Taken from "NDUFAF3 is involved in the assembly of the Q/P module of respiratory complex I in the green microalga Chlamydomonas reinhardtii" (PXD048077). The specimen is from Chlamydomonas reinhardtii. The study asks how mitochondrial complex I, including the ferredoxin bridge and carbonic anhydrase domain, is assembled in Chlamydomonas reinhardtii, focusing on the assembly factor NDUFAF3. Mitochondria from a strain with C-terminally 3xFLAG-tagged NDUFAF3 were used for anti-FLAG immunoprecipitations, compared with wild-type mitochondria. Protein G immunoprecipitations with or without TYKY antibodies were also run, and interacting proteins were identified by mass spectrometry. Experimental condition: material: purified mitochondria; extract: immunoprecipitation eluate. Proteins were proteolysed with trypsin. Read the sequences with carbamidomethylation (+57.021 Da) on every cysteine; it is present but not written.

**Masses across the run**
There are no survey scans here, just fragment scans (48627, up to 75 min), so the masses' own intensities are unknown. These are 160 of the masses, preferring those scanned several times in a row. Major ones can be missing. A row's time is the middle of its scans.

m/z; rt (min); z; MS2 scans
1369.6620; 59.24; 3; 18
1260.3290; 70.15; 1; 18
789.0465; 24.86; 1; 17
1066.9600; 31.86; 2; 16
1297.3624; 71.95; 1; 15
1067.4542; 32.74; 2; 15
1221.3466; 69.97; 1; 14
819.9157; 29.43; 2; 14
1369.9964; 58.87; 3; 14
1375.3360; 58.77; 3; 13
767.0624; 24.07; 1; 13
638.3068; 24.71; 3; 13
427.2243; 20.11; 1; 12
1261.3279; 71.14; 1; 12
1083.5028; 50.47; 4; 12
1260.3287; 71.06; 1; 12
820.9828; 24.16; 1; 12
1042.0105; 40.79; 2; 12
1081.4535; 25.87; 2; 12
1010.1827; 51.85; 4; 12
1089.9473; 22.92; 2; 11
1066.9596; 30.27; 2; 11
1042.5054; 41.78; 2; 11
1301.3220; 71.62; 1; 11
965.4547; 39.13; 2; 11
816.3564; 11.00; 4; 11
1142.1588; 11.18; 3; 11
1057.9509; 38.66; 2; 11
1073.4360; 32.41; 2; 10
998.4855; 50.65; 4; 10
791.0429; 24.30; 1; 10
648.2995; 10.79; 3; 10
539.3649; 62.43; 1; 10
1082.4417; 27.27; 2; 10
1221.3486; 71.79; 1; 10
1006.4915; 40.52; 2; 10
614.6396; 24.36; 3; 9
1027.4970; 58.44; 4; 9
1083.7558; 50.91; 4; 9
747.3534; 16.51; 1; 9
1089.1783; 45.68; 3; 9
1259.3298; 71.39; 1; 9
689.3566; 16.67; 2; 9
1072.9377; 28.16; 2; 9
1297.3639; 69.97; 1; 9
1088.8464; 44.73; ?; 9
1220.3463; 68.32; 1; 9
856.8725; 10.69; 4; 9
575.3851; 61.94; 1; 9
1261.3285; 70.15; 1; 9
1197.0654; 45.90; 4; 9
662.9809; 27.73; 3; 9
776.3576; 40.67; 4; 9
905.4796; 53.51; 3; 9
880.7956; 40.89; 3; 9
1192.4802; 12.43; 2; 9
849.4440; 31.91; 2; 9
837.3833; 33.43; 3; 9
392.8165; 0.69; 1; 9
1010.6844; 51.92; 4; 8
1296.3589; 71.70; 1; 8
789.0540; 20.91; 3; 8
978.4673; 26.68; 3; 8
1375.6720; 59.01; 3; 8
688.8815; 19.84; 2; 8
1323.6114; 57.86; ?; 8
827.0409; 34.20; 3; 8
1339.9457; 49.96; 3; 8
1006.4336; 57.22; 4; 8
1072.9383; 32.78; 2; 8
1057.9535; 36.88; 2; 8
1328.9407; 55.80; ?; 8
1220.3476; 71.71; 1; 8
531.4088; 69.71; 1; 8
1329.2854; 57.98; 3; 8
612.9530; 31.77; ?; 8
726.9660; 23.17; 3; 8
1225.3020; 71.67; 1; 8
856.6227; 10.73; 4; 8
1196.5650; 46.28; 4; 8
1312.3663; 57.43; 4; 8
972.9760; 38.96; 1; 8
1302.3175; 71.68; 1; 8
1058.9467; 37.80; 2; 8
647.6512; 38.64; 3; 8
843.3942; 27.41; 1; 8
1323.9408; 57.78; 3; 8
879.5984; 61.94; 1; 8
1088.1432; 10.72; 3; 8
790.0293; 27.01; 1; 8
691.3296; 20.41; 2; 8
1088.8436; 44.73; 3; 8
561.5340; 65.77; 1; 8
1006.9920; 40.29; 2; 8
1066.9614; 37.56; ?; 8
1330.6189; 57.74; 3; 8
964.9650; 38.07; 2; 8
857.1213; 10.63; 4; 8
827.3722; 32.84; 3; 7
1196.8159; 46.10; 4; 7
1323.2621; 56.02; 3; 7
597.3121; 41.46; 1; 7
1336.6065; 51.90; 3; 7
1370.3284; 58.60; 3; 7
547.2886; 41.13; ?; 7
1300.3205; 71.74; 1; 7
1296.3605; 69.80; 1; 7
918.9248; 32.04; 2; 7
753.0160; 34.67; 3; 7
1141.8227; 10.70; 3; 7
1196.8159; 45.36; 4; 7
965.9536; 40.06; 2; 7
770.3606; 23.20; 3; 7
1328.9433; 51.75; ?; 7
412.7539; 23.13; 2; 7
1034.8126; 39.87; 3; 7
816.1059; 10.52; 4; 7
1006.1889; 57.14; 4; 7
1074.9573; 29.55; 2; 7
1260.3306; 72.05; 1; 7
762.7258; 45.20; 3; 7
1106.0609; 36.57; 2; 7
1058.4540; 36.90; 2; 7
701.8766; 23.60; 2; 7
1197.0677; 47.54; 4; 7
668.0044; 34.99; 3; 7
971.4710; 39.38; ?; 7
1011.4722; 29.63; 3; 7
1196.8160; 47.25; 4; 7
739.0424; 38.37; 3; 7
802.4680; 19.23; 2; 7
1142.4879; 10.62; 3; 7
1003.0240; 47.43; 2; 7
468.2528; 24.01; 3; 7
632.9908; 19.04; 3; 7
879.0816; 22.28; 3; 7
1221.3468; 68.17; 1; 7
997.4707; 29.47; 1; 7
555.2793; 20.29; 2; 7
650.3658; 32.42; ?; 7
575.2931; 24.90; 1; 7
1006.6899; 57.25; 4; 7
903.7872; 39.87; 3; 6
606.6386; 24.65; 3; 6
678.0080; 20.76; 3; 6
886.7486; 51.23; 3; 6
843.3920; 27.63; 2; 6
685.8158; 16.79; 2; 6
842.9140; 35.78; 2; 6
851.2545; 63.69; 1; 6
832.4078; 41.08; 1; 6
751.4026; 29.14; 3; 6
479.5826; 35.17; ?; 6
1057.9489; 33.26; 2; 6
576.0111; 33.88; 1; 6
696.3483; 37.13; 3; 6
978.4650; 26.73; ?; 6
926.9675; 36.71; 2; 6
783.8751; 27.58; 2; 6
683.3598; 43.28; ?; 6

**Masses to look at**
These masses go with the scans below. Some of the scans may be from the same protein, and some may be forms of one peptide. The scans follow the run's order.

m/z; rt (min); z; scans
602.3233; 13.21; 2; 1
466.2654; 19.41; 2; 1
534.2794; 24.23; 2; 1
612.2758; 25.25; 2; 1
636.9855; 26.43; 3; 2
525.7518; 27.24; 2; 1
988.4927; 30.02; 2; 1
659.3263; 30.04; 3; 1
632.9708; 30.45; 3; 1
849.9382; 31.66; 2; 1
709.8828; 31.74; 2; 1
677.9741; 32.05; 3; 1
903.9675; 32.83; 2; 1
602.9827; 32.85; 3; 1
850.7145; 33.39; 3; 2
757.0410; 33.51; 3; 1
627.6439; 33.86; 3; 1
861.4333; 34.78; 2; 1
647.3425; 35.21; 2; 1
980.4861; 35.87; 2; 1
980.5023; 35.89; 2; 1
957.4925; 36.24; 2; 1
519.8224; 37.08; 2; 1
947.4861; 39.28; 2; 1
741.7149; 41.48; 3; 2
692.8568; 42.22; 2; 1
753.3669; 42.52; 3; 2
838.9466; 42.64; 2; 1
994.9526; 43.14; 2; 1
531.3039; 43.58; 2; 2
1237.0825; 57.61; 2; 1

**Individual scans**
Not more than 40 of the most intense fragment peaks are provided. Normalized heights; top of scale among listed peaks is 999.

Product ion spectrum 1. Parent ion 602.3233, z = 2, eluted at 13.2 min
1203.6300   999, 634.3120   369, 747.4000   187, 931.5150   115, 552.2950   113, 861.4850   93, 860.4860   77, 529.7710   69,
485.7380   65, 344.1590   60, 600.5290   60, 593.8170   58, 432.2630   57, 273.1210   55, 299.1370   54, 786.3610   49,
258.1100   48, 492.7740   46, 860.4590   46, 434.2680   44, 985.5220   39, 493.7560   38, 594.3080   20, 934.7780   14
Sequence: SNAALLSDKER [secure, 99%]
Source protein: UTP-monosaccharide-1-phosphate uridylyltransferase (CHLRE_14g621751v5, A0A2K3CY14)
Fragment matches:
b3+ 273.1210
b4+ 344.1590
y3+ 432.2630
y9-H2O++ 492.7740
precursor-NH3++ 593.8170
y5+ 634.3120
y6+ 747.4000
y7+ 860.4860
y8+ 931.5150
y9-NH3+ 985.5220
precursor+ 1203.6300

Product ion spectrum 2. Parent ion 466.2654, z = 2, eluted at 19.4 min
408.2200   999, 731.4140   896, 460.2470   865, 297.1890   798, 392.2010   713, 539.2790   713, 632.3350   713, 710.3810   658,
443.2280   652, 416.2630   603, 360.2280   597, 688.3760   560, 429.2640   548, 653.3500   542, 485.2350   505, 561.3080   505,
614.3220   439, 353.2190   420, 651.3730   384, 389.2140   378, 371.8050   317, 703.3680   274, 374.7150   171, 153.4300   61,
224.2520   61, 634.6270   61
Sequence: SLVATADVR [probable, 95%]
Source protein: Uncharacterized protein (CHLRE_12g499350v5, A8JGI1)
Fragment matches:
b4-H2O+ 353.2190
y3+ 389.2140
y4-NH3+ 443.2280
y4+ 460.2470
y5+ 561.3080
y6-H2O+ 614.3220
y6+ 632.3350
y7+ 731.4140

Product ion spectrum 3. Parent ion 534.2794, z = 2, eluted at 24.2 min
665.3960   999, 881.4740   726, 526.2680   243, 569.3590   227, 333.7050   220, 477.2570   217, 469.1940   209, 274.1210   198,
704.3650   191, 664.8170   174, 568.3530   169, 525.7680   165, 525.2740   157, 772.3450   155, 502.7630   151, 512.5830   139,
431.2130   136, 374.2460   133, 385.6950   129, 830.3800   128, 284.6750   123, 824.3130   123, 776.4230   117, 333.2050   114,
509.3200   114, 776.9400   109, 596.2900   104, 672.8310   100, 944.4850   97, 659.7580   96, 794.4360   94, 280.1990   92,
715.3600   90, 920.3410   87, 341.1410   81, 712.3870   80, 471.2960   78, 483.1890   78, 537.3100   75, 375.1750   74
Sequence: WSEPPPIGGK [secure, 99%]
Source protein: RanBP2-type domain-containing protein (CHLRE_01g034380v5, A0A2K3E711)
Fragment matches:
b2+ 274.1210
y6++ 284.6750
y7++ 333.2050
y4+ 374.2460
a3+ 375.1750
y5+ 471.2960
precursor-H2O++ 525.2740
precursor-NH3++ 525.7680
y6+ 568.3530
y7+ 665.3960
y8-H2O+ 776.4230
y8+ 794.4360
y9+ 881.4740

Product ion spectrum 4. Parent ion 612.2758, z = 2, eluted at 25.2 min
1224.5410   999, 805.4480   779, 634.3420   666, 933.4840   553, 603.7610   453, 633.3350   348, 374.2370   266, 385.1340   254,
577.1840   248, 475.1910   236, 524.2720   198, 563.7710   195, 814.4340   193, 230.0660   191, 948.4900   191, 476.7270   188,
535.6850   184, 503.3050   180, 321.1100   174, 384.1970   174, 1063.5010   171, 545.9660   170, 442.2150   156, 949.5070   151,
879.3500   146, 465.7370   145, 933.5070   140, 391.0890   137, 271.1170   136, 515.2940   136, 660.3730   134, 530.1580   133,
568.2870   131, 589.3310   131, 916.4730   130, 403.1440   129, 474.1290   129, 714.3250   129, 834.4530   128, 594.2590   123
Sequence: CDDTMNLGGIK [probable, 90%]
Source protein: AMP-dependent synthetase/ligase domain-containing protein (CHLRE_17g726700v5, A0A2K3CQN8)
Fragment matches:
y4+ 374.2370
b3+ 391.0890
y9-H2O++ 465.7370
b4-H2O+ 474.1290
precursor-NH3++ 603.7610
y9+ 948.4900
y10+ 1063.5010

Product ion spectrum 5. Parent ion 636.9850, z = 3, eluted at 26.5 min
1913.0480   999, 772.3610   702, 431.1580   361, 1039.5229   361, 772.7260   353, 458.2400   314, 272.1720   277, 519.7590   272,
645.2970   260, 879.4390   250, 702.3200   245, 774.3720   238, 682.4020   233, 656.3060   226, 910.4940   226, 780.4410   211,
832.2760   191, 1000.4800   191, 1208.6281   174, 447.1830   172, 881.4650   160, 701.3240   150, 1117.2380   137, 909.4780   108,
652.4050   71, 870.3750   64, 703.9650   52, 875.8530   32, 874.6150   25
Sequence: RGPVQLEEEVAGDADAPR [probable, 90%]
Source protein: RanBP2-type domain-containing protein (CHLRE_01g034380v5, A0A2K3E711)
Fragment matches:
y2+ 272.1720
y4+ 458.2400
b9++ 519.7590
y7+ 701.3240
y8+ 772.3610
b7+ 780.4410
b8+ 909.4780
y10+ 1000.4800
b11+ 1208.6281

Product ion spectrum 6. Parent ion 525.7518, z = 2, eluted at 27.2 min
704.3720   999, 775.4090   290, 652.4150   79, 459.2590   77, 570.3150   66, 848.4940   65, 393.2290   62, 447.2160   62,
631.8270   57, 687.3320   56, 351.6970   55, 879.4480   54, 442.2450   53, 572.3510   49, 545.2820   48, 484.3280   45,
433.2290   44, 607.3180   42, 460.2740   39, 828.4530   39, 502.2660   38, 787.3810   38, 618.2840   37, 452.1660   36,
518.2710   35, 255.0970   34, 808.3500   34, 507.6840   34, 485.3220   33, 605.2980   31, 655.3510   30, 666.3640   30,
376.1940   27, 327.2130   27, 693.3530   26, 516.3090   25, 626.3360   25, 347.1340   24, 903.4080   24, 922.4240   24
Sequence: GSMAPVDFAR [probable, 90%]
Source protein: Uncharacterized protein (CHLRE_12g499350v5, A8JGI1)
Fragment matches:
b4+ 347.1340
y3-NH3+ 376.1940
y3+ 393.2290
y5+ 607.3180
y6+ 704.3720
y7+ 775.4090

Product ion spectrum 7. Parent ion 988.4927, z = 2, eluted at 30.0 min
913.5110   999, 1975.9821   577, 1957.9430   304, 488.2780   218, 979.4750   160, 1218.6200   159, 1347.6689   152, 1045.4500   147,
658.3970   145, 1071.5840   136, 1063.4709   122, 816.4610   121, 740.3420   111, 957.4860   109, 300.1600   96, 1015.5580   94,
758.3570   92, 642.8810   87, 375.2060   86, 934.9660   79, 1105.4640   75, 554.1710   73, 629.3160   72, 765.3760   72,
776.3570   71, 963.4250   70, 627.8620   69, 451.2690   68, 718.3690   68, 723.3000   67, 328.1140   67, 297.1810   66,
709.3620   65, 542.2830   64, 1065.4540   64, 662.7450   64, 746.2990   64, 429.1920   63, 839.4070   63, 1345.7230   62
Sequence: VAELESEM(ox)GTPSAAVLAER [secure, 99%]
Source protein: RanBP2-type domain-containing protein (CHLRE_01g034380v5, A0A2K3E711)
Fragment matches:
b3+ 300.1600
y3+ 375.2060
y4+ 488.2780
b5+ 542.2830
b6+ 629.3160
y6+ 658.3970
b7-H2O+ 740.3420
b7+ 758.3570
y8+ 816.4610
y9+ 913.5110
precursor-H2O++ 979.4750
b10-H2O+ 1045.4500
b10+ 1063.4709
y11+ 1071.5840
y12+ 1218.6200
y13+ 1347.6689
precursor+ 1975.9821

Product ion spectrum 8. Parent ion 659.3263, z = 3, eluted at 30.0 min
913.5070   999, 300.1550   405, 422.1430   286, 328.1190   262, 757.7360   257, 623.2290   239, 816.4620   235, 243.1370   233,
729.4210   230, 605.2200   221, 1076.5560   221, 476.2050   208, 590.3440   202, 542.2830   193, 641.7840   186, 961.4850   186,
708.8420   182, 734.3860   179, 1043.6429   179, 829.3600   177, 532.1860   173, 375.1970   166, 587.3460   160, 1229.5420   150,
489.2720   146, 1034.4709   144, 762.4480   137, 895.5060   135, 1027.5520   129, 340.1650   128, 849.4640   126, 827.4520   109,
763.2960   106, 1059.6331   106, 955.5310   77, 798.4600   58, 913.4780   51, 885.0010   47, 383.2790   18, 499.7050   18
The same neutral mass as scan 7, at another charge and at about the same time. Shared peaks include scan 7's b3+, b5+, y3+, y8+ and y9+.
Sequence: VAELESEM(ox)GTPSAAVLAER [probable, 90%]
Source protein: RanBP2-type domain-containing protein (CHLRE_01g034380v5, A0A2K3E711)
Fragment matches:
b3+ 300.1550
y3+ 375.1970
b5+ 542.2830
y5+ 587.3460
y14-H2O++ 708.8420
y7+ 729.4210
y8+ 816.4620
y9-H2O+ 895.5060
y9+ 913.5070
b12-H2O+ 1229.5420

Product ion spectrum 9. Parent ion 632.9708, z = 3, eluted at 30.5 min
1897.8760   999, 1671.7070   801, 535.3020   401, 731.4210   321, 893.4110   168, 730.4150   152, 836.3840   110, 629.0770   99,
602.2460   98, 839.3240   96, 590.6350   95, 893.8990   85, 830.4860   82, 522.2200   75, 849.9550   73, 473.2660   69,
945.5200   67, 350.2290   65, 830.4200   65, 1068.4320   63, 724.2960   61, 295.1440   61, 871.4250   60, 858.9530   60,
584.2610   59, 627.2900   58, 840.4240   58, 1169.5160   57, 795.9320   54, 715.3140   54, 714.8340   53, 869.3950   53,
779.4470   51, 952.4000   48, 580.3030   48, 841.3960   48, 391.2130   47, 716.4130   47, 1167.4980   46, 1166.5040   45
Sequence: IHVANPVVDLDGDEM(ox)TR [probable, 90%]
Source protein: Isocitrate dehydrogenase [NADP] (CHLRE_04g214500v5, A0A2K3DTT8)
Fragment matches:
b9++ 473.2660
b5+ 535.3020
y6+ 724.2960
b7+ 731.4210
b8+ 830.4860
y7+ 839.3240
b9+ 945.5200
y8+ 952.4000
y10+ 1166.5040
y10+ isotope 1167.4980

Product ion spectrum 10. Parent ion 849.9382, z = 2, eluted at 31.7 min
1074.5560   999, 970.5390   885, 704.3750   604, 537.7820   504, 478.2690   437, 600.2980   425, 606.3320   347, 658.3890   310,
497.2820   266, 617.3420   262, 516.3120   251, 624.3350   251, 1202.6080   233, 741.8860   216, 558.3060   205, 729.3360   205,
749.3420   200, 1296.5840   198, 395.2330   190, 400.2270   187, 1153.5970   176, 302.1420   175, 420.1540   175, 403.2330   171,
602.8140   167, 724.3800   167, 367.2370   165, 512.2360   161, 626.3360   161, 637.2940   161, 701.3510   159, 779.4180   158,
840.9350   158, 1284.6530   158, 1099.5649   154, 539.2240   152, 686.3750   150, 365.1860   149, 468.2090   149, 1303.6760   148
Sequence: AETLNAEPNTAAILDR [probable, 90%]
Source protein: Flagellar associated protein (CHLRE_03g199500v5, A0A2K3DZI2)
Fragment matches:
y3+ 403.2330
b5-NH3+ 512.2360
y4+ 516.3120
b6+ 600.2980
y6+ 658.3890
b7+ 729.3360
precursor-H2O++ 840.9350
y9+ 970.5390
y10+ 1099.5649
y11-NH3+ 1153.5970
y12+ 1284.6530

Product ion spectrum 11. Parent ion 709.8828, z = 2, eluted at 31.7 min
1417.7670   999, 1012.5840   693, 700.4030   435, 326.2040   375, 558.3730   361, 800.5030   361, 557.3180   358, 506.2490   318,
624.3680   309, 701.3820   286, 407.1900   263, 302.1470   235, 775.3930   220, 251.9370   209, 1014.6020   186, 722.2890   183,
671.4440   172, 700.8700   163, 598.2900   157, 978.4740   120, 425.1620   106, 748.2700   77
Sequence: SAFTPDELAALKR [probable, 90%]
Source protein: AAA+ ATPase domain-containing protein (CHLRE_17g726150v5, A0A2K3CQN4)
Fragment matches:
b4+ 407.1900
y10++ 557.3180
y5+ 558.3730
y6+ 671.4440
precursor-H2O++ 700.8700
precursor-NH3++ 701.3820
y7+ 800.5030
y9+ 1012.5840

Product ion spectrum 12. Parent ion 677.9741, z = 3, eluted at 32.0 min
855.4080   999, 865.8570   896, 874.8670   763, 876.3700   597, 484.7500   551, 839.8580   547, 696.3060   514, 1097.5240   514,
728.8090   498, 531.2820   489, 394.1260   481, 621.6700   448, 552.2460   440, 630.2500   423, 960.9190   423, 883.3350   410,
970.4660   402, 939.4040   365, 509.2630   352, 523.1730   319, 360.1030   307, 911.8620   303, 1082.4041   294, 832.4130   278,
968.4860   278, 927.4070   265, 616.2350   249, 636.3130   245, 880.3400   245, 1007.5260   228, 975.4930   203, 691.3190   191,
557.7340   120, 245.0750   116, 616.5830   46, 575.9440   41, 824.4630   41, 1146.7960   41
Sequence: LAVEYDDEEIGDLEHER [probable, 90%]
Source protein: Uncharacterized protein (CHLRE_02g146000v5, A0A2K3E3S7)
Fragment matches:
int. DDE 360.1030
int. YDD 394.1260
y8++ 484.7500
y4-H2O+ 552.2460
b6+ 691.3190
y12++ 728.8090
y7+ 855.4080
y14-H2O++ 865.8570
y14++ 874.8670
y8+ 968.4860
y9+ 1097.5240

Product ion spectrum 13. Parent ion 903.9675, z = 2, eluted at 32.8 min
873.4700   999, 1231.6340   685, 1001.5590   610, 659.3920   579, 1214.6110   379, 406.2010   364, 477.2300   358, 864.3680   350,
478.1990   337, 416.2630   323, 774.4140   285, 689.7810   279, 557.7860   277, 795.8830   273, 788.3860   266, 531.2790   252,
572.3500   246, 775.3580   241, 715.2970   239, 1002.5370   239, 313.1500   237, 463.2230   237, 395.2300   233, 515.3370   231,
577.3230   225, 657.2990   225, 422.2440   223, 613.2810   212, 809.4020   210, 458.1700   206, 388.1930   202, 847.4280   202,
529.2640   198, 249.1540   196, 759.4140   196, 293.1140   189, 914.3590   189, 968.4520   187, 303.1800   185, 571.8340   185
Sequence: LYEAVTEQVDSGVLQR [secure, 99%]
Source protein: Ubiquinol-cytochrome c chaperone domain-containing protein (CHLRE_01g052050v5, A8HNJ6)
Fragment matches:
int. YE 293.1140
y2+ 303.1800
b3-H2O+ 388.1930
b3+ 406.2010
y3+ 416.2630
int. YEAV 463.2230
b4+ 477.2300
y4+ 515.3370
y5+ 572.3500
y6+ 659.3920
y7+ 774.4140
b7-H2O+ 788.3860
y15++ 847.4280
y8+ 873.4700
y9+ 1001.5590
y11-NH3+ 1214.6110
y11+ 1231.6340

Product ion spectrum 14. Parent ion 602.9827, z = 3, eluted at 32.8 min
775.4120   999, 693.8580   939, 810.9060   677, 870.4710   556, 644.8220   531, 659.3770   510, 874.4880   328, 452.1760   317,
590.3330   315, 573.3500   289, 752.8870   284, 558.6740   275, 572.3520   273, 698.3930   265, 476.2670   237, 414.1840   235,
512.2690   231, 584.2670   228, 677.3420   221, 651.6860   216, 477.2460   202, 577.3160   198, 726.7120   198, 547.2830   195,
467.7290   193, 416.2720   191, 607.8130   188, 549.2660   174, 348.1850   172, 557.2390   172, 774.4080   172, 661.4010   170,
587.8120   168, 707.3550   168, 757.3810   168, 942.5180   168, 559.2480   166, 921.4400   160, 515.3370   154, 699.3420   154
Same neutral mass as scan 13, in a different charge state and at about the same time. The peaks in common include that scan's y4+, y5+, y6+ and y7+.
Sequence: LYEAVTEQVDSGVLQR [probable, 90%]
Source protein: Ubiquinol-cytochrome c chaperone domain-containing protein (CHLRE_01g052050v5, A8HNJ6)
Fragment matches:
y4+ 515.3370
y5+ 572.3520
y11-NH3++ 607.8130
y6+ 659.3770
b6+ 677.3420
y7-NH3+ 757.3810
y7+ 774.4080

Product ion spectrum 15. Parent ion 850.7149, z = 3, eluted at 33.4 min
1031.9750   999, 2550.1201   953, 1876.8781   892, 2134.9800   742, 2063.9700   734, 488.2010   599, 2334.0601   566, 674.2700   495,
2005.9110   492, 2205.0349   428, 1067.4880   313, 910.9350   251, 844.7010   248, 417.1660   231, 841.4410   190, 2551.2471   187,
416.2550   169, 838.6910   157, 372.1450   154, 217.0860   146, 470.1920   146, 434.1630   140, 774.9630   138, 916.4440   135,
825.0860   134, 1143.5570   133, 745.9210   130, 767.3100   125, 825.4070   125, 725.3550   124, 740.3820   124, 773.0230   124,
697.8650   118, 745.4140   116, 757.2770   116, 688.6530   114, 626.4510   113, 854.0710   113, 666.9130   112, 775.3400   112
Sequence: SEEAAGEGGDLSWEDWESAKPTAK [probable, 90%]
Source protein: RanBP2-type domain-containing protein (CHLRE_01g034380v5, A0A2K3E711)
Fragment matches:
b2+ 217.0860
y4+ 416.2550
b4+ 417.1660
b5-H2O+ 470.1920
b5+ 488.2010
b7+ 674.2700
precursor-H2O+++ 844.7010
y19++ 1031.9750
y20++ 1067.4880
y17+ 1876.8781
y18+ 2005.9110
y21+ 2205.0349
y22+ 2334.0601

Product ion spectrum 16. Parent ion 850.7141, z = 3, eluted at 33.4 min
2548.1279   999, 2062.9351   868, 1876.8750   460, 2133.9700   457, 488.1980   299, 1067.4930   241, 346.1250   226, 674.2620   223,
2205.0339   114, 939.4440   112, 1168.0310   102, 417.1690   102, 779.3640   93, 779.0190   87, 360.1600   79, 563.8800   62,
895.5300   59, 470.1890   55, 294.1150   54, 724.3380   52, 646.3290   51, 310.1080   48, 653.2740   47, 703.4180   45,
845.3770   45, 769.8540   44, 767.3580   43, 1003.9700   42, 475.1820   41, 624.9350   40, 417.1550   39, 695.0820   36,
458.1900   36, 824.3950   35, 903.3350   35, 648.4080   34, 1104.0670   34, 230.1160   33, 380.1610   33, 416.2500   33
Same precursor as scan 15 and at about the same time. Recurring here: that scan's b4+, b5+, b7+, y4+, y17+, y20++ and y21+.
Sequence: SEEAAGEGGDLSWEDWESAKPTAK [probable, 90%]
Source protein: RanBP2-type domain-containing protein (CHLRE_01g034380v5, A0A2K3E711)
Fragment matches:
b3+ 346.1250
y4+ 416.2500
b4+ 417.1550
b5-H2O+ 470.1890
b5+ 488.1980
b7+ 674.2620
y12++ 724.3380
y14++ 824.3950
b10+ 903.3350
y20++ 1067.4930
y17+ 1876.8750
y19+ 2062.9351
y20+ 2133.9700
y21+ 2205.0339

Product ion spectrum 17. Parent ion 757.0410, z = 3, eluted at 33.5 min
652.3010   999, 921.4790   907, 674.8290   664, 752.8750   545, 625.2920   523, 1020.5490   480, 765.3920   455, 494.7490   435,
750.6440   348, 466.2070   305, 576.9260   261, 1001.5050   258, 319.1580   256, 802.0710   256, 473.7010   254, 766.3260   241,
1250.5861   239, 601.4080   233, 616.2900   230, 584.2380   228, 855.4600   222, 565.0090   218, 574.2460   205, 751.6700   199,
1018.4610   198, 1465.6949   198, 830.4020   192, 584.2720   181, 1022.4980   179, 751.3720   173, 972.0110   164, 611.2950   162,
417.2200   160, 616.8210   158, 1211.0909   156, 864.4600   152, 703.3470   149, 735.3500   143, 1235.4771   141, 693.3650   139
Sequence: AHQEPLQTTGDAVGVLDAYQR [probable, 90%]
Source protein: Uncharacterized protein (CHLRE_07g315550v5, A0A2K3DIN9)
Fragment matches:
b4+ 466.2070
b9-H2O++ 494.7490
b12-H2O++ 616.2900
b12++ 625.2920
y5+ 652.3010
b13++ 674.8290
b14++ 703.3470
precursor-NH3+++ 751.3720
b15++ 752.8750
y6+ 765.3920
y7+ 864.4600
y8+ 921.4790
y9+ 1020.5490
y19-NH3++ 1022.4980

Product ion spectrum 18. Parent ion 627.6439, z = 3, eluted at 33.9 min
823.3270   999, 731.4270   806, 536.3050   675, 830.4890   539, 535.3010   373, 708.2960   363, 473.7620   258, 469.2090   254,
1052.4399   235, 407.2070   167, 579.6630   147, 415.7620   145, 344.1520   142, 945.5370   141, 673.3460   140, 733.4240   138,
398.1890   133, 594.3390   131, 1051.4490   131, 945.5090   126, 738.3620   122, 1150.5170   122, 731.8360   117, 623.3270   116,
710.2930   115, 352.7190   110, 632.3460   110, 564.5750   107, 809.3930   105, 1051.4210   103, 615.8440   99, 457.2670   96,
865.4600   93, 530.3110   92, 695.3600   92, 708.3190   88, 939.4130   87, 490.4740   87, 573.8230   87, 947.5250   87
Compared with scan 9, the neutral mass is about 15.98 Da lighter. Recurring here: that scan's b5+, b7+, b8+ and b9+. Shifted by that mass: scan 9's y7+ to 823.3270, y10+ to 1150.5170.
Sequence: IHVANPVVDLDGDEMTR [secure, 99%]
Source protein: Isocitrate dehydrogenase [NADP] (CHLRE_04g214500v5, A0A2K3DTT8)
Fragment matches:
y3+ 407.2070
b5+ 535.3010
b6+ 632.3460
b13++ 673.3460
y6+ 708.2960
b7+ 731.4270
y7+ 823.3270
b8+ 830.4890
b9+ 945.5090
y9+ 1051.4490
y10+ 1150.5170

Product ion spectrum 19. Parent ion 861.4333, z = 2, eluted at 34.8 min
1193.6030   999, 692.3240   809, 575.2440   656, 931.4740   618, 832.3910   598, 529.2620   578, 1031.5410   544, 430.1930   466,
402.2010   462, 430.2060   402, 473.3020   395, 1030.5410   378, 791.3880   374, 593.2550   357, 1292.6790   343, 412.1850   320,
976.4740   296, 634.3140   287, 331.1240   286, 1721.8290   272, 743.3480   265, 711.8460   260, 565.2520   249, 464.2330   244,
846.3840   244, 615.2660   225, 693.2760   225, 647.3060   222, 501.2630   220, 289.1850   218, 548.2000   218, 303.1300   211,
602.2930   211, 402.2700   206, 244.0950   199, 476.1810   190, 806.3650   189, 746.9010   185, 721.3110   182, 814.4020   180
Sequence: SDGAVVYVVDDEAIAAK [secure, 99%]
Source protein: VWFA domain-containing protein (CHLRE_13g589450v5, A0A2K3D0Z6)
Fragment matches:
y3+ 289.1850
a4+ 303.1300
b4+ 331.1240
a5+ 402.2010
y4+ 402.2700
b5-H2O+ 412.1850
b5+ 430.1930
y5+ 473.3020
a6+ 501.2630
b6+ 529.2620
b7+ 692.3240
b8+ 791.3880
y8-H2O+ 814.4020
y8+ 832.3910
y9+ 931.4740
y10+ 1030.5410
y11+ 1193.6030
y12+ 1292.6790

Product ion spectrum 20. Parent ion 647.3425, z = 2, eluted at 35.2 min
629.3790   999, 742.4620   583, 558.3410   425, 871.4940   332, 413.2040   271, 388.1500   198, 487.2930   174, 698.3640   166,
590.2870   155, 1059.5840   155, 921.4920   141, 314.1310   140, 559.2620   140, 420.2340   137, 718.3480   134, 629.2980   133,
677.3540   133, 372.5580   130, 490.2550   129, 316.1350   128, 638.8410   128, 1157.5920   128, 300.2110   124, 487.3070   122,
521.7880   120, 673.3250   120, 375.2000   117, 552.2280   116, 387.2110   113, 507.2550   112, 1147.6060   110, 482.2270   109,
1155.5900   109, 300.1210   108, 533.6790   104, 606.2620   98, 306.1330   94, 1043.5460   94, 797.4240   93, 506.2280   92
Sequence: FSSTELAAALQR [secure, 99%]
Source protein: Ubiquinol-cytochrome c chaperone domain-containing protein (CHLRE_01g052050v5, A8HNJ6)
Fragment matches:
y4+ 487.2930
y10-NH3++ 521.7880
b5+ 552.2280
y5+ 558.3410
y6+ 629.3790
precursor-NH3++ 638.8410
b7-H2O+ 718.3480
y7+ 742.4620
y8+ 871.4940
y10+ 1059.5840

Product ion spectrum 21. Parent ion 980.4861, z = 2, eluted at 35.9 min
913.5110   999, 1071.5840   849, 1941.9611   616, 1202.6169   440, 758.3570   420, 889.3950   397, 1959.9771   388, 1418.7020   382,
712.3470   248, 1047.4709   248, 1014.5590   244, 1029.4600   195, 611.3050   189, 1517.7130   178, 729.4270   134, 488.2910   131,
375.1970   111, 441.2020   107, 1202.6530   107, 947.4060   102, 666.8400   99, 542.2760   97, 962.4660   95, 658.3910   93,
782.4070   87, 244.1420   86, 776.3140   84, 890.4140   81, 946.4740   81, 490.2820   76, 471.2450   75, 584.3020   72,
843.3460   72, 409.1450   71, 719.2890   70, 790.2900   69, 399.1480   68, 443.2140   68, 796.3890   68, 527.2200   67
Compared with scan 8, this peptide measures about 16.00 Da lighter. Recurring here: scan 8's b5+, y3+, y7+ and y9+.
Sequence: VAELESEMGTPSAAVLAER [secure, 99%]
Source protein: RanBP2-type domain-containing protein (CHLRE_01g034380v5, A0A2K3E711)
Fragment matches:
y3+ 375.1970
int. AELE 443.2140
y4+ 488.2910
b5+ 542.2760
b6-H2O+ 611.3050
y6+ 658.3910
y7+ 729.4270
b7+ 758.3570
b8+ 889.3950
y9+ 913.5110
y10+ 1014.5590
b10-H2O+ 1029.4600
b10+ 1047.4709
y11+ 1071.5840
y12+ 1202.6169
y14+ 1418.7020
precursor+ 1959.9771

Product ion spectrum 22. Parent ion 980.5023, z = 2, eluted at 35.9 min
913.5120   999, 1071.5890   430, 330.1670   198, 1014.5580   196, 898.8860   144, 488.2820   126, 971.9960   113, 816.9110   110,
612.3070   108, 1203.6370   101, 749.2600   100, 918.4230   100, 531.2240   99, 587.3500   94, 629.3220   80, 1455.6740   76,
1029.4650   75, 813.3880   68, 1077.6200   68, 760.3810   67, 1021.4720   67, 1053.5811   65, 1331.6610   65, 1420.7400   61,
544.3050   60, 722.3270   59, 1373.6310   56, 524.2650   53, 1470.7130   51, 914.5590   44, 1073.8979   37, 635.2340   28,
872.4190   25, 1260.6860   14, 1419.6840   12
Same precursor as scan 21 and at about the same time. Shared peaks include that scan's y4+, y9+, y10+ and y11+.
Sequence: VAELESEMGTPSAAVLAER [probable, 90%]
Source protein: RanBP2-type domain-containing protein (CHLRE_01g034380v5, A0A2K3E711)
Fragment matches:
int. LES 330.1670
y4+ 488.2820
b5-H2O+ 524.2650
y5+ 587.3500
b6+ 629.3220
y9+ 913.5120
y10+ 1014.5580
b10-H2O+ 1029.4650
y11-H2O+ 1053.5811
y11+ 1071.5890
y13+ 1331.6610
b14+ 1373.6310

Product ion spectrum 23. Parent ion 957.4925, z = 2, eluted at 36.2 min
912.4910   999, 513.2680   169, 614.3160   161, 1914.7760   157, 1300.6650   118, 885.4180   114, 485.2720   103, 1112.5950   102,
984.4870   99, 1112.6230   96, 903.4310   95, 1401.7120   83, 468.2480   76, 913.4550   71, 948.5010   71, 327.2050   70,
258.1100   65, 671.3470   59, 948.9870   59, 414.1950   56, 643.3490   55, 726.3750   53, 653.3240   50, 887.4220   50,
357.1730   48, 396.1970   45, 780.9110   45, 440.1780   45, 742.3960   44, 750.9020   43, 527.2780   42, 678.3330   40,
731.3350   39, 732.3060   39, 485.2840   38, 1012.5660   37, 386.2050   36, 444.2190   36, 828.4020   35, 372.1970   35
Sequence: AADVGVTGMTVPTASNPLGR [secure, 99%]
Source protein: Plasma membrane ATPase (PMA2, Q93Z22)
Fragment matches:
b3+ 258.1100
b4+ 357.1730
a5+ 386.2050
b5+ 414.1950
a6+ 485.2720
b6+ 513.2680
b7+ 614.3160
y6+ 643.3490
b8-H2O+ 653.3240
b8+ 671.3470
y15-NH3++ 742.3960
y15++ 750.9020
b10-H2O+ 885.4180
b10+ 903.4310
y9+ 912.4910
y19-NH3++ 913.4550
precursor-H2O++ 948.5010
precursor-NH3++ 948.9870
b11-H2O+ 984.4870
y11+ 1112.5950
y13+ 1300.6650
y14+ 1401.7120

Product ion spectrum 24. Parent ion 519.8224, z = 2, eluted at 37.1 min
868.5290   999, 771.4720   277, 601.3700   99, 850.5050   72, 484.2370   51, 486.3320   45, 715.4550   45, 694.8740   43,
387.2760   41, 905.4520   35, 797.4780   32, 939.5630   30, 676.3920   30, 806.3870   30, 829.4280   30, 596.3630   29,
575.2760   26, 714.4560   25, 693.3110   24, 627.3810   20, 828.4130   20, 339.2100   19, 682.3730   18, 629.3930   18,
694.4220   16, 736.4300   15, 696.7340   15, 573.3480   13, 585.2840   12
Sequence: VAPGLDVLVR [secure, 99%]
Source protein: RanBP2-type domain-containing protein (CHLRE_01g034380v5, A0A2K3E711)
Fragment matches:
y3+ 387.2760
y4+ 486.3320
y5+ 601.3700
y6+ 714.4560
y7+ 771.4720
y8-H2O+ 850.5050
y8+ 868.5290
y9+ 939.5630

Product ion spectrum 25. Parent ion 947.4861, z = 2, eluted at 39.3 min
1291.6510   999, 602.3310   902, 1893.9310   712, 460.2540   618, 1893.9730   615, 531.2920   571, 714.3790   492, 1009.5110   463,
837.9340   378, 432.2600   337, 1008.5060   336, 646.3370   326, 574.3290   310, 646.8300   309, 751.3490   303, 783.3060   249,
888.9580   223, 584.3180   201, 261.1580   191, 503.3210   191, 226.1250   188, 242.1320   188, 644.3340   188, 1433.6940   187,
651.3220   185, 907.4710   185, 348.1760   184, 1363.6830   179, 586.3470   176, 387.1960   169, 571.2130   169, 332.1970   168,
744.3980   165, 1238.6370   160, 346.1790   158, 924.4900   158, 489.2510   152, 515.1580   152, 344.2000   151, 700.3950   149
Sequence: AFLGAAAPWPQAGGGPPEAK at M+1 [probable, 85%]; alternatively something unlisted [outside chance, 15%]
Source protein: AMP-dependent synthetase/ligase domain-containing protein (CHLRE_17g726700v5, A0A2K3CQN8)
Fragment matches:
b3+ 332.1970
a5+ 432.2600
b5+ 460.2540
b6+ 531.2920
b7-H2O+ 584.3180
b7+ 602.3310
y13++ 646.3370
y18++ 837.9340
y11+ 1008.5060
y11+ isotope 1009.5110
b13+ 1238.6370
y13+ 1291.6510
y15+ 1433.6940

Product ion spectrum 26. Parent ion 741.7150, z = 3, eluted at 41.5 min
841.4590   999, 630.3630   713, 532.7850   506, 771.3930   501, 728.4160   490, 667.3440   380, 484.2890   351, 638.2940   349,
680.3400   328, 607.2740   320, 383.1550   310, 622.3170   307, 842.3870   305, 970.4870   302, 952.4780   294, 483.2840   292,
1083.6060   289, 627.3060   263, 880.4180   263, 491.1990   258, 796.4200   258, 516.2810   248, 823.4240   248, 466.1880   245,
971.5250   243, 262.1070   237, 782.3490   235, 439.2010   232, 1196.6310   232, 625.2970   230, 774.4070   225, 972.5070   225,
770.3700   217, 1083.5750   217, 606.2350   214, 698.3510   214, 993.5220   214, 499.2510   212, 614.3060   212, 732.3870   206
Sequence: ELQQQAAELEIENPFPAPAK [probable, 90%]
Source protein: Putative NADH:ubiquinone oxidoreductase 17.8 kDa subunit (CHLRE_12g555150v5, Q6V505)
Fragment matches:
y5+ 483.2840
b4+ 499.2510
b5+ 627.3060
y6+ 630.3630
b6-H2O+ 680.3400
b6+ 698.3510
y8+ 841.4590
b8-H2O+ 880.4180
y9-H2O+ 952.4780
y9+ 970.4870
y10+ 1083.5750

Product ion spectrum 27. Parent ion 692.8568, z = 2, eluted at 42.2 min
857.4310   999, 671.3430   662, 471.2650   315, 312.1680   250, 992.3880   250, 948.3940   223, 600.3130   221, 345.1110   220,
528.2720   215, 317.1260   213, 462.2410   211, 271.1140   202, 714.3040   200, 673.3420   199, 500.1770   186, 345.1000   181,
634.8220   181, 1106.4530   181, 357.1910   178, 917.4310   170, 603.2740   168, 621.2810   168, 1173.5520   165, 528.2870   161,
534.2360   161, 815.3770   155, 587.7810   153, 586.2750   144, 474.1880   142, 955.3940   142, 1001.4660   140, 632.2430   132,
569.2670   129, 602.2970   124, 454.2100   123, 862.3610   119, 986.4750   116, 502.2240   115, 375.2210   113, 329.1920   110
Sequence: VLWEWAEAAPGR [secure, 99%]
Source protein: RanBP2-type domain-containing protein (CHLRE_01g034380v5, A0A2K3E711)
Fragment matches:
y3-NH3+ 312.1680
y3+ 329.1920
y5+ 471.2650
b4+ 528.2870
y6+ 600.3130
y7+ 671.3430
y8+ 857.4310
y9+ 986.4750

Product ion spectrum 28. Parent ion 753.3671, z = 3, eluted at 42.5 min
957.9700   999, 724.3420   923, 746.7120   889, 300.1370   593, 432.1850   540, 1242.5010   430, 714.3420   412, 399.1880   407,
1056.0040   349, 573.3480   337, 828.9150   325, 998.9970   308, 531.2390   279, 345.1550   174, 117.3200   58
Sequence: GWTWAPLAEGEAASEEERIR [uncertain, 60%]; alternatively something unlisted [uncertain, 40%]
Source protein: UTP-monosaccharide-1-phosphate uridylyltransferase (CHLRE_14g621751v5, A0A2K3CY14), if the peptide is right
Fragment matches:
b3+ 345.1550
b4+ 531.2390
y4+ 573.3480
y15++ 828.9150
y18-H2O++ 998.9970

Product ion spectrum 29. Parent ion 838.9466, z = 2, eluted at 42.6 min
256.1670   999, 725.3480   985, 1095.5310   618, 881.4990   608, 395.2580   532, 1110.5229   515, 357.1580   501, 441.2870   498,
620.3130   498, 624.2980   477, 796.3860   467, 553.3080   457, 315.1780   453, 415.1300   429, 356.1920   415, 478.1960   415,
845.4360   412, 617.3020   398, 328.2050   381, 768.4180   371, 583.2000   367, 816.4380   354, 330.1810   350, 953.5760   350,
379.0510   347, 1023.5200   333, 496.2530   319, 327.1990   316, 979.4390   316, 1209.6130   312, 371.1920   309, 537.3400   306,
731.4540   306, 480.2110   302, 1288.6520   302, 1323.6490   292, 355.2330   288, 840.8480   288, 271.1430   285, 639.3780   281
Sequence: AALVNLGELATYDQAK [secure, 99%]
Source protein: Uncoupling protein (CHLRE_04g218650v5, A0A2K3DU21)
Fragment matches:
b3+ 256.1670
b4+ 355.2330
int. GELA 371.1920
int. YDQA 478.1960
y5+ 624.2980
b7+ 639.3780
y6+ 725.3480
b8+ 768.4180
y7+ 796.3860
b9+ 881.4990
y10+ 1095.5310

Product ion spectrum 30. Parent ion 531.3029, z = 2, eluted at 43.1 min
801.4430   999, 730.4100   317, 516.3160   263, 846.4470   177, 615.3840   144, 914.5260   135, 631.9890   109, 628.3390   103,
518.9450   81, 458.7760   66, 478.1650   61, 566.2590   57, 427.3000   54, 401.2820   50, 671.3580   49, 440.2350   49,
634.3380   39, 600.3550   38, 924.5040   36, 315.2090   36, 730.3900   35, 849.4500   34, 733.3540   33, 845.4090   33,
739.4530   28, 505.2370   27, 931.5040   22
Sequence: FLADVDLLR [secure, 99%]
Source protein: Uncharacterized protein (CHLRE_12g499350v5, A8JGI1)
Fragment matches:
y3+ 401.2820
y4+ 516.3160
y5+ 615.3840
y6+ 730.4100
y7+ 801.4430
y8+ 914.5260

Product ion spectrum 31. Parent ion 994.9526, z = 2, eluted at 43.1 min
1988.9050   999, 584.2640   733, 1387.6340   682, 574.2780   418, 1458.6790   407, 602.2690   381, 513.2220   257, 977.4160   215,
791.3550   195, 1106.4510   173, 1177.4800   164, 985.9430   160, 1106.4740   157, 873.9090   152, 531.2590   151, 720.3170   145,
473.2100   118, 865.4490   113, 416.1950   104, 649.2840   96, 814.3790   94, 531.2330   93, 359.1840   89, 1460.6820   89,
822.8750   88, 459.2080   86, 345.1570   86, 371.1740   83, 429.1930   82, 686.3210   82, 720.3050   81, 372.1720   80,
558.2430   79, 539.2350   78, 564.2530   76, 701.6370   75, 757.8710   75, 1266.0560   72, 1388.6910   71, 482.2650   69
Sequence: GWTWAPLAEGEAASEEER [secure, 99%]
Source protein: UTP-monosaccharide-1-phosphate uridylyltransferase (CHLRE_14g621751v5, A0A2K3CY14)
Fragment matches:
b3+ 345.1570
b4-H2O+ 513.2220
b4+ 531.2330
a5+ 574.2780
b5-H2O+ 584.2640
b5+ 602.2690
y5+ 649.2840
y6+ 720.3170
y7+ 791.3550
y15-NH3++ 814.3790
y15++ 822.8750
b8-H2O+ 865.4490
y9+ 977.4160
precursor-H2O++ 985.9430
y10+ 1106.4510
y11+ 1177.4800
y13+ 1387.6340
y14+ 1458.6790
precursor+ 1988.9050

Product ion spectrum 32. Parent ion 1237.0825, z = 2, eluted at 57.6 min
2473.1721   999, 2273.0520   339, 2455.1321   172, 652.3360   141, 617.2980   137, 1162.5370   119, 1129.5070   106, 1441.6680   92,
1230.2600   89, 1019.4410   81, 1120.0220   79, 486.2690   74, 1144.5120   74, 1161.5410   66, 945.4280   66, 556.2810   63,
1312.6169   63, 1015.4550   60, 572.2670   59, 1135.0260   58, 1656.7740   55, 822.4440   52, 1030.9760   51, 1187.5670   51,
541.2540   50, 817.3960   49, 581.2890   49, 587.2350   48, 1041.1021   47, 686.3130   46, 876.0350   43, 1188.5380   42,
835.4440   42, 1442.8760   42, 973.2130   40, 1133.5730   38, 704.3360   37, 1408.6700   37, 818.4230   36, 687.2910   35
Sequence: VTPDQYLNTEPFMDAVADTFAK [secure, 99%]
Source protein: Isocitrate dehydrogenase [NADP] (CHLRE_04g214500v5, A0A2K3DTT8)
Fragment matches:
b5+ 541.2540
y5+ 581.2890
int. PDQYL 617.2980
y6+ 652.3360
b6-H2O+ 686.3130
b6-NH3+ 687.2910
b6+ 704.3360
b7+ 817.3960
y8+ 822.4440
b9-NH3+ 1015.4550
y18++ 1030.9760
b10-NH3+ 1144.5120
b10+ 1161.5410
y21++ 1187.5670
y12+ 1312.6169
y13+ 1441.6680
y15+ 1656.7740
y20+ 2273.0520
precursor+ 2473.1721

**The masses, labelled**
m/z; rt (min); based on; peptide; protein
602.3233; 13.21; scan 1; SNAALLSDKER; UTP-monosaccharide-1-phosphate uridylyltransferase (A0A2K3CY14)
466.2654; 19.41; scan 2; SLVATADVR; Uncharacterized protein (A8JGI1)
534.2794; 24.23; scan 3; WSEPPPIGGK; RanBP2-type domain-containing protein (A0A2K3E711)
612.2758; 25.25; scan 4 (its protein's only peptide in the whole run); CDDTMNLGGIK; AMP-dependent synthetase/ligase domain-containing protein (A0A2K3CQN8) (rests on one peptide)
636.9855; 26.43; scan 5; RGPVQLEEEVAGDADAPR; RanBP2-type domain-containing protein (A0A2K3E711)
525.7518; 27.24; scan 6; GSMAPVDFAR; Uncharacterized protein (A8JGI1)
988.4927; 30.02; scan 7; VAELESEM(ox)GTPSAAVLAER; RanBP2-type domain-containing protein (A0A2K3E711)
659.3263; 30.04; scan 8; VAELESEM(ox)GTPSAAVLAER; RanBP2-type domain-containing protein (A0A2K3E711)
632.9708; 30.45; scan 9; IHVANPVVDLDGDEM(ox)TR; Isocitrate dehydrogenase [NADP] (A0A2K3DTT8)
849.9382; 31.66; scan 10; AETLNAEPNTAAILDR; Flagellar associated protein (A0A2K3DZI2)
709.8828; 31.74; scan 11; SAFTPDELAALKR; AAA+ ATPase domain-containing protein (A0A2K3CQN4)
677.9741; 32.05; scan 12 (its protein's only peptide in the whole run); LAVEYDDEEIGDLEHER; Uncharacterized protein (A0A2K3E3S7) (rests on one peptide)
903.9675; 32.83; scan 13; LYEAVTEQVDSGVLQR; Ubiquinol-cytochrome c chaperone domain-containing protein (A8HNJ6)
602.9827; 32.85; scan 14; LYEAVTEQVDSGVLQR; Ubiquinol-cytochrome c chaperone domain-containing protein (A8HNJ6)
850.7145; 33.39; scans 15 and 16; SEEAAGEGGDLSWEDWESAKPTAK; RanBP2-type domain-containing protein (A0A2K3E711)
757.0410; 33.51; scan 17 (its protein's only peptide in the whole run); AHQEPLQTTGDAVGVLDAYQR; Uncharacterized protein (A0A2K3DIN9) (rests on one peptide)
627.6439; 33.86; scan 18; IHVANPVVDLDGDEMTR; Isocitrate dehydrogenase [NADP] (A0A2K3DTT8)
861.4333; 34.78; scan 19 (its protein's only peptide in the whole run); SDGAVVYVVDDEAIAAK; VWFA domain-containing protein (A0A2K3D0Z6) (rests on one peptide)
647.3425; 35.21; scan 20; FSSTELAAALQR; Ubiquinol-cytochrome c chaperone domain-containing protein (A8HNJ6)
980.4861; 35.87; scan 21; VAELESEMGTPSAAVLAER; RanBP2-type domain-containing protein (A0A2K3E711)
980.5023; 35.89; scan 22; VAELESEMGTPSAAVLAER; RanBP2-type domain-containing protein (A0A2K3E711)
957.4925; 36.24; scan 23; AADVGVTGMTVPTASNPLGR; PMA2
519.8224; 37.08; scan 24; VAPGLDVLVR; RanBP2-type domain-containing protein (A0A2K3E711)
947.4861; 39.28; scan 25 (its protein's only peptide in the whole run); AFLGAAAPWPQAGGGPPEAK at M+1; AMP-dependent synthetase/ligase domain-containing protein (A0A2K3CQN8) (rests on one peptide)
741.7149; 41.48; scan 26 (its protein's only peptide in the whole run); ELQQQAAELEIENPFPAPAK; Putative NADH:ubiquinone oxidoreductase 17.8 kDa subunit (Q6V505) (rests on one peptide)
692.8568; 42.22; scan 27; VLWEWAEAAPGR; RanBP2-type domain-containing protein (A0A2K3E711)
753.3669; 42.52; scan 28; GWTWAPLAEGEAASEEERIR (uncertain); UTP-monosaccharide-1-phosphate uridylyltransferase (A0A2K3CY14), if the peptide is right
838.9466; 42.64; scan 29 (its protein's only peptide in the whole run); AALVNLGELATYDQAK; Uncoupling protein (A0A2K3DU21) (rests on one peptide)
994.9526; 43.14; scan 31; GWTWAPLAEGEAASEEER; UTP-monosaccharide-1-phosphate uridylyltransferase (A0A2K3CY14)
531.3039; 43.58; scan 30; FLADVDLLR; Uncharacterized protein (A8JGI1)
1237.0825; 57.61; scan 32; VTPDQYLNTEPFMDAVADTFAK; Isocitrate dehydrogenase [NADP] (A0A2K3DTT8)

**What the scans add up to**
- Scans 1 and 31: 2 peptides of UTP-monosaccharide-1-phosphate uridylyltransferase (CHLRE_14g621751v5, A0A2K3CY14). These scans cover residues 108-118 and 664-681 of its 887 residues. Scan 28 may belong here too.
- Scans 2, 6 and 30: 3 peptides of Uncharacterized protein (CHLRE_12g499350v5, A8JGI1). These scans cover residues 125-133 and 298-316 of its 451 residues.
- Scans 3, 5, 7, 8, 15, 16, 21, 22, 24 and 27: 6 peptides of RanBP2-type domain-containing protein (CHLRE_01g034380v5, A0A2K3E711). These scans cover residues 196-217, 239-257, 408-425, 606-629 and 701-710 of its 712 residues.
- Scans 4 and 25: 2 peptides of AMP-dependent synthetase/ligase domain-containing protein (CHLRE_17g726700v5, A0A2K3CQN8). These scans cover residues 349-368 and 745-755 of its 888 residues.
- Scans 9, 18 and 32: 2 peptides of Isocitrate dehydrogenase [NADP] (CHLRE_04g214500v5, A0A2K3DTT8). These scans cover residues 35-51 and 416-437 of its 443 residues.
- Scans 13, 14 and 20: 2 peptides of Ubiquinol-cytochrome c chaperone domain-containing protein (CHLRE_01g052050v5, A8HNJ6). These scans cover residues 77-92 and 232-243 of its 288 residues.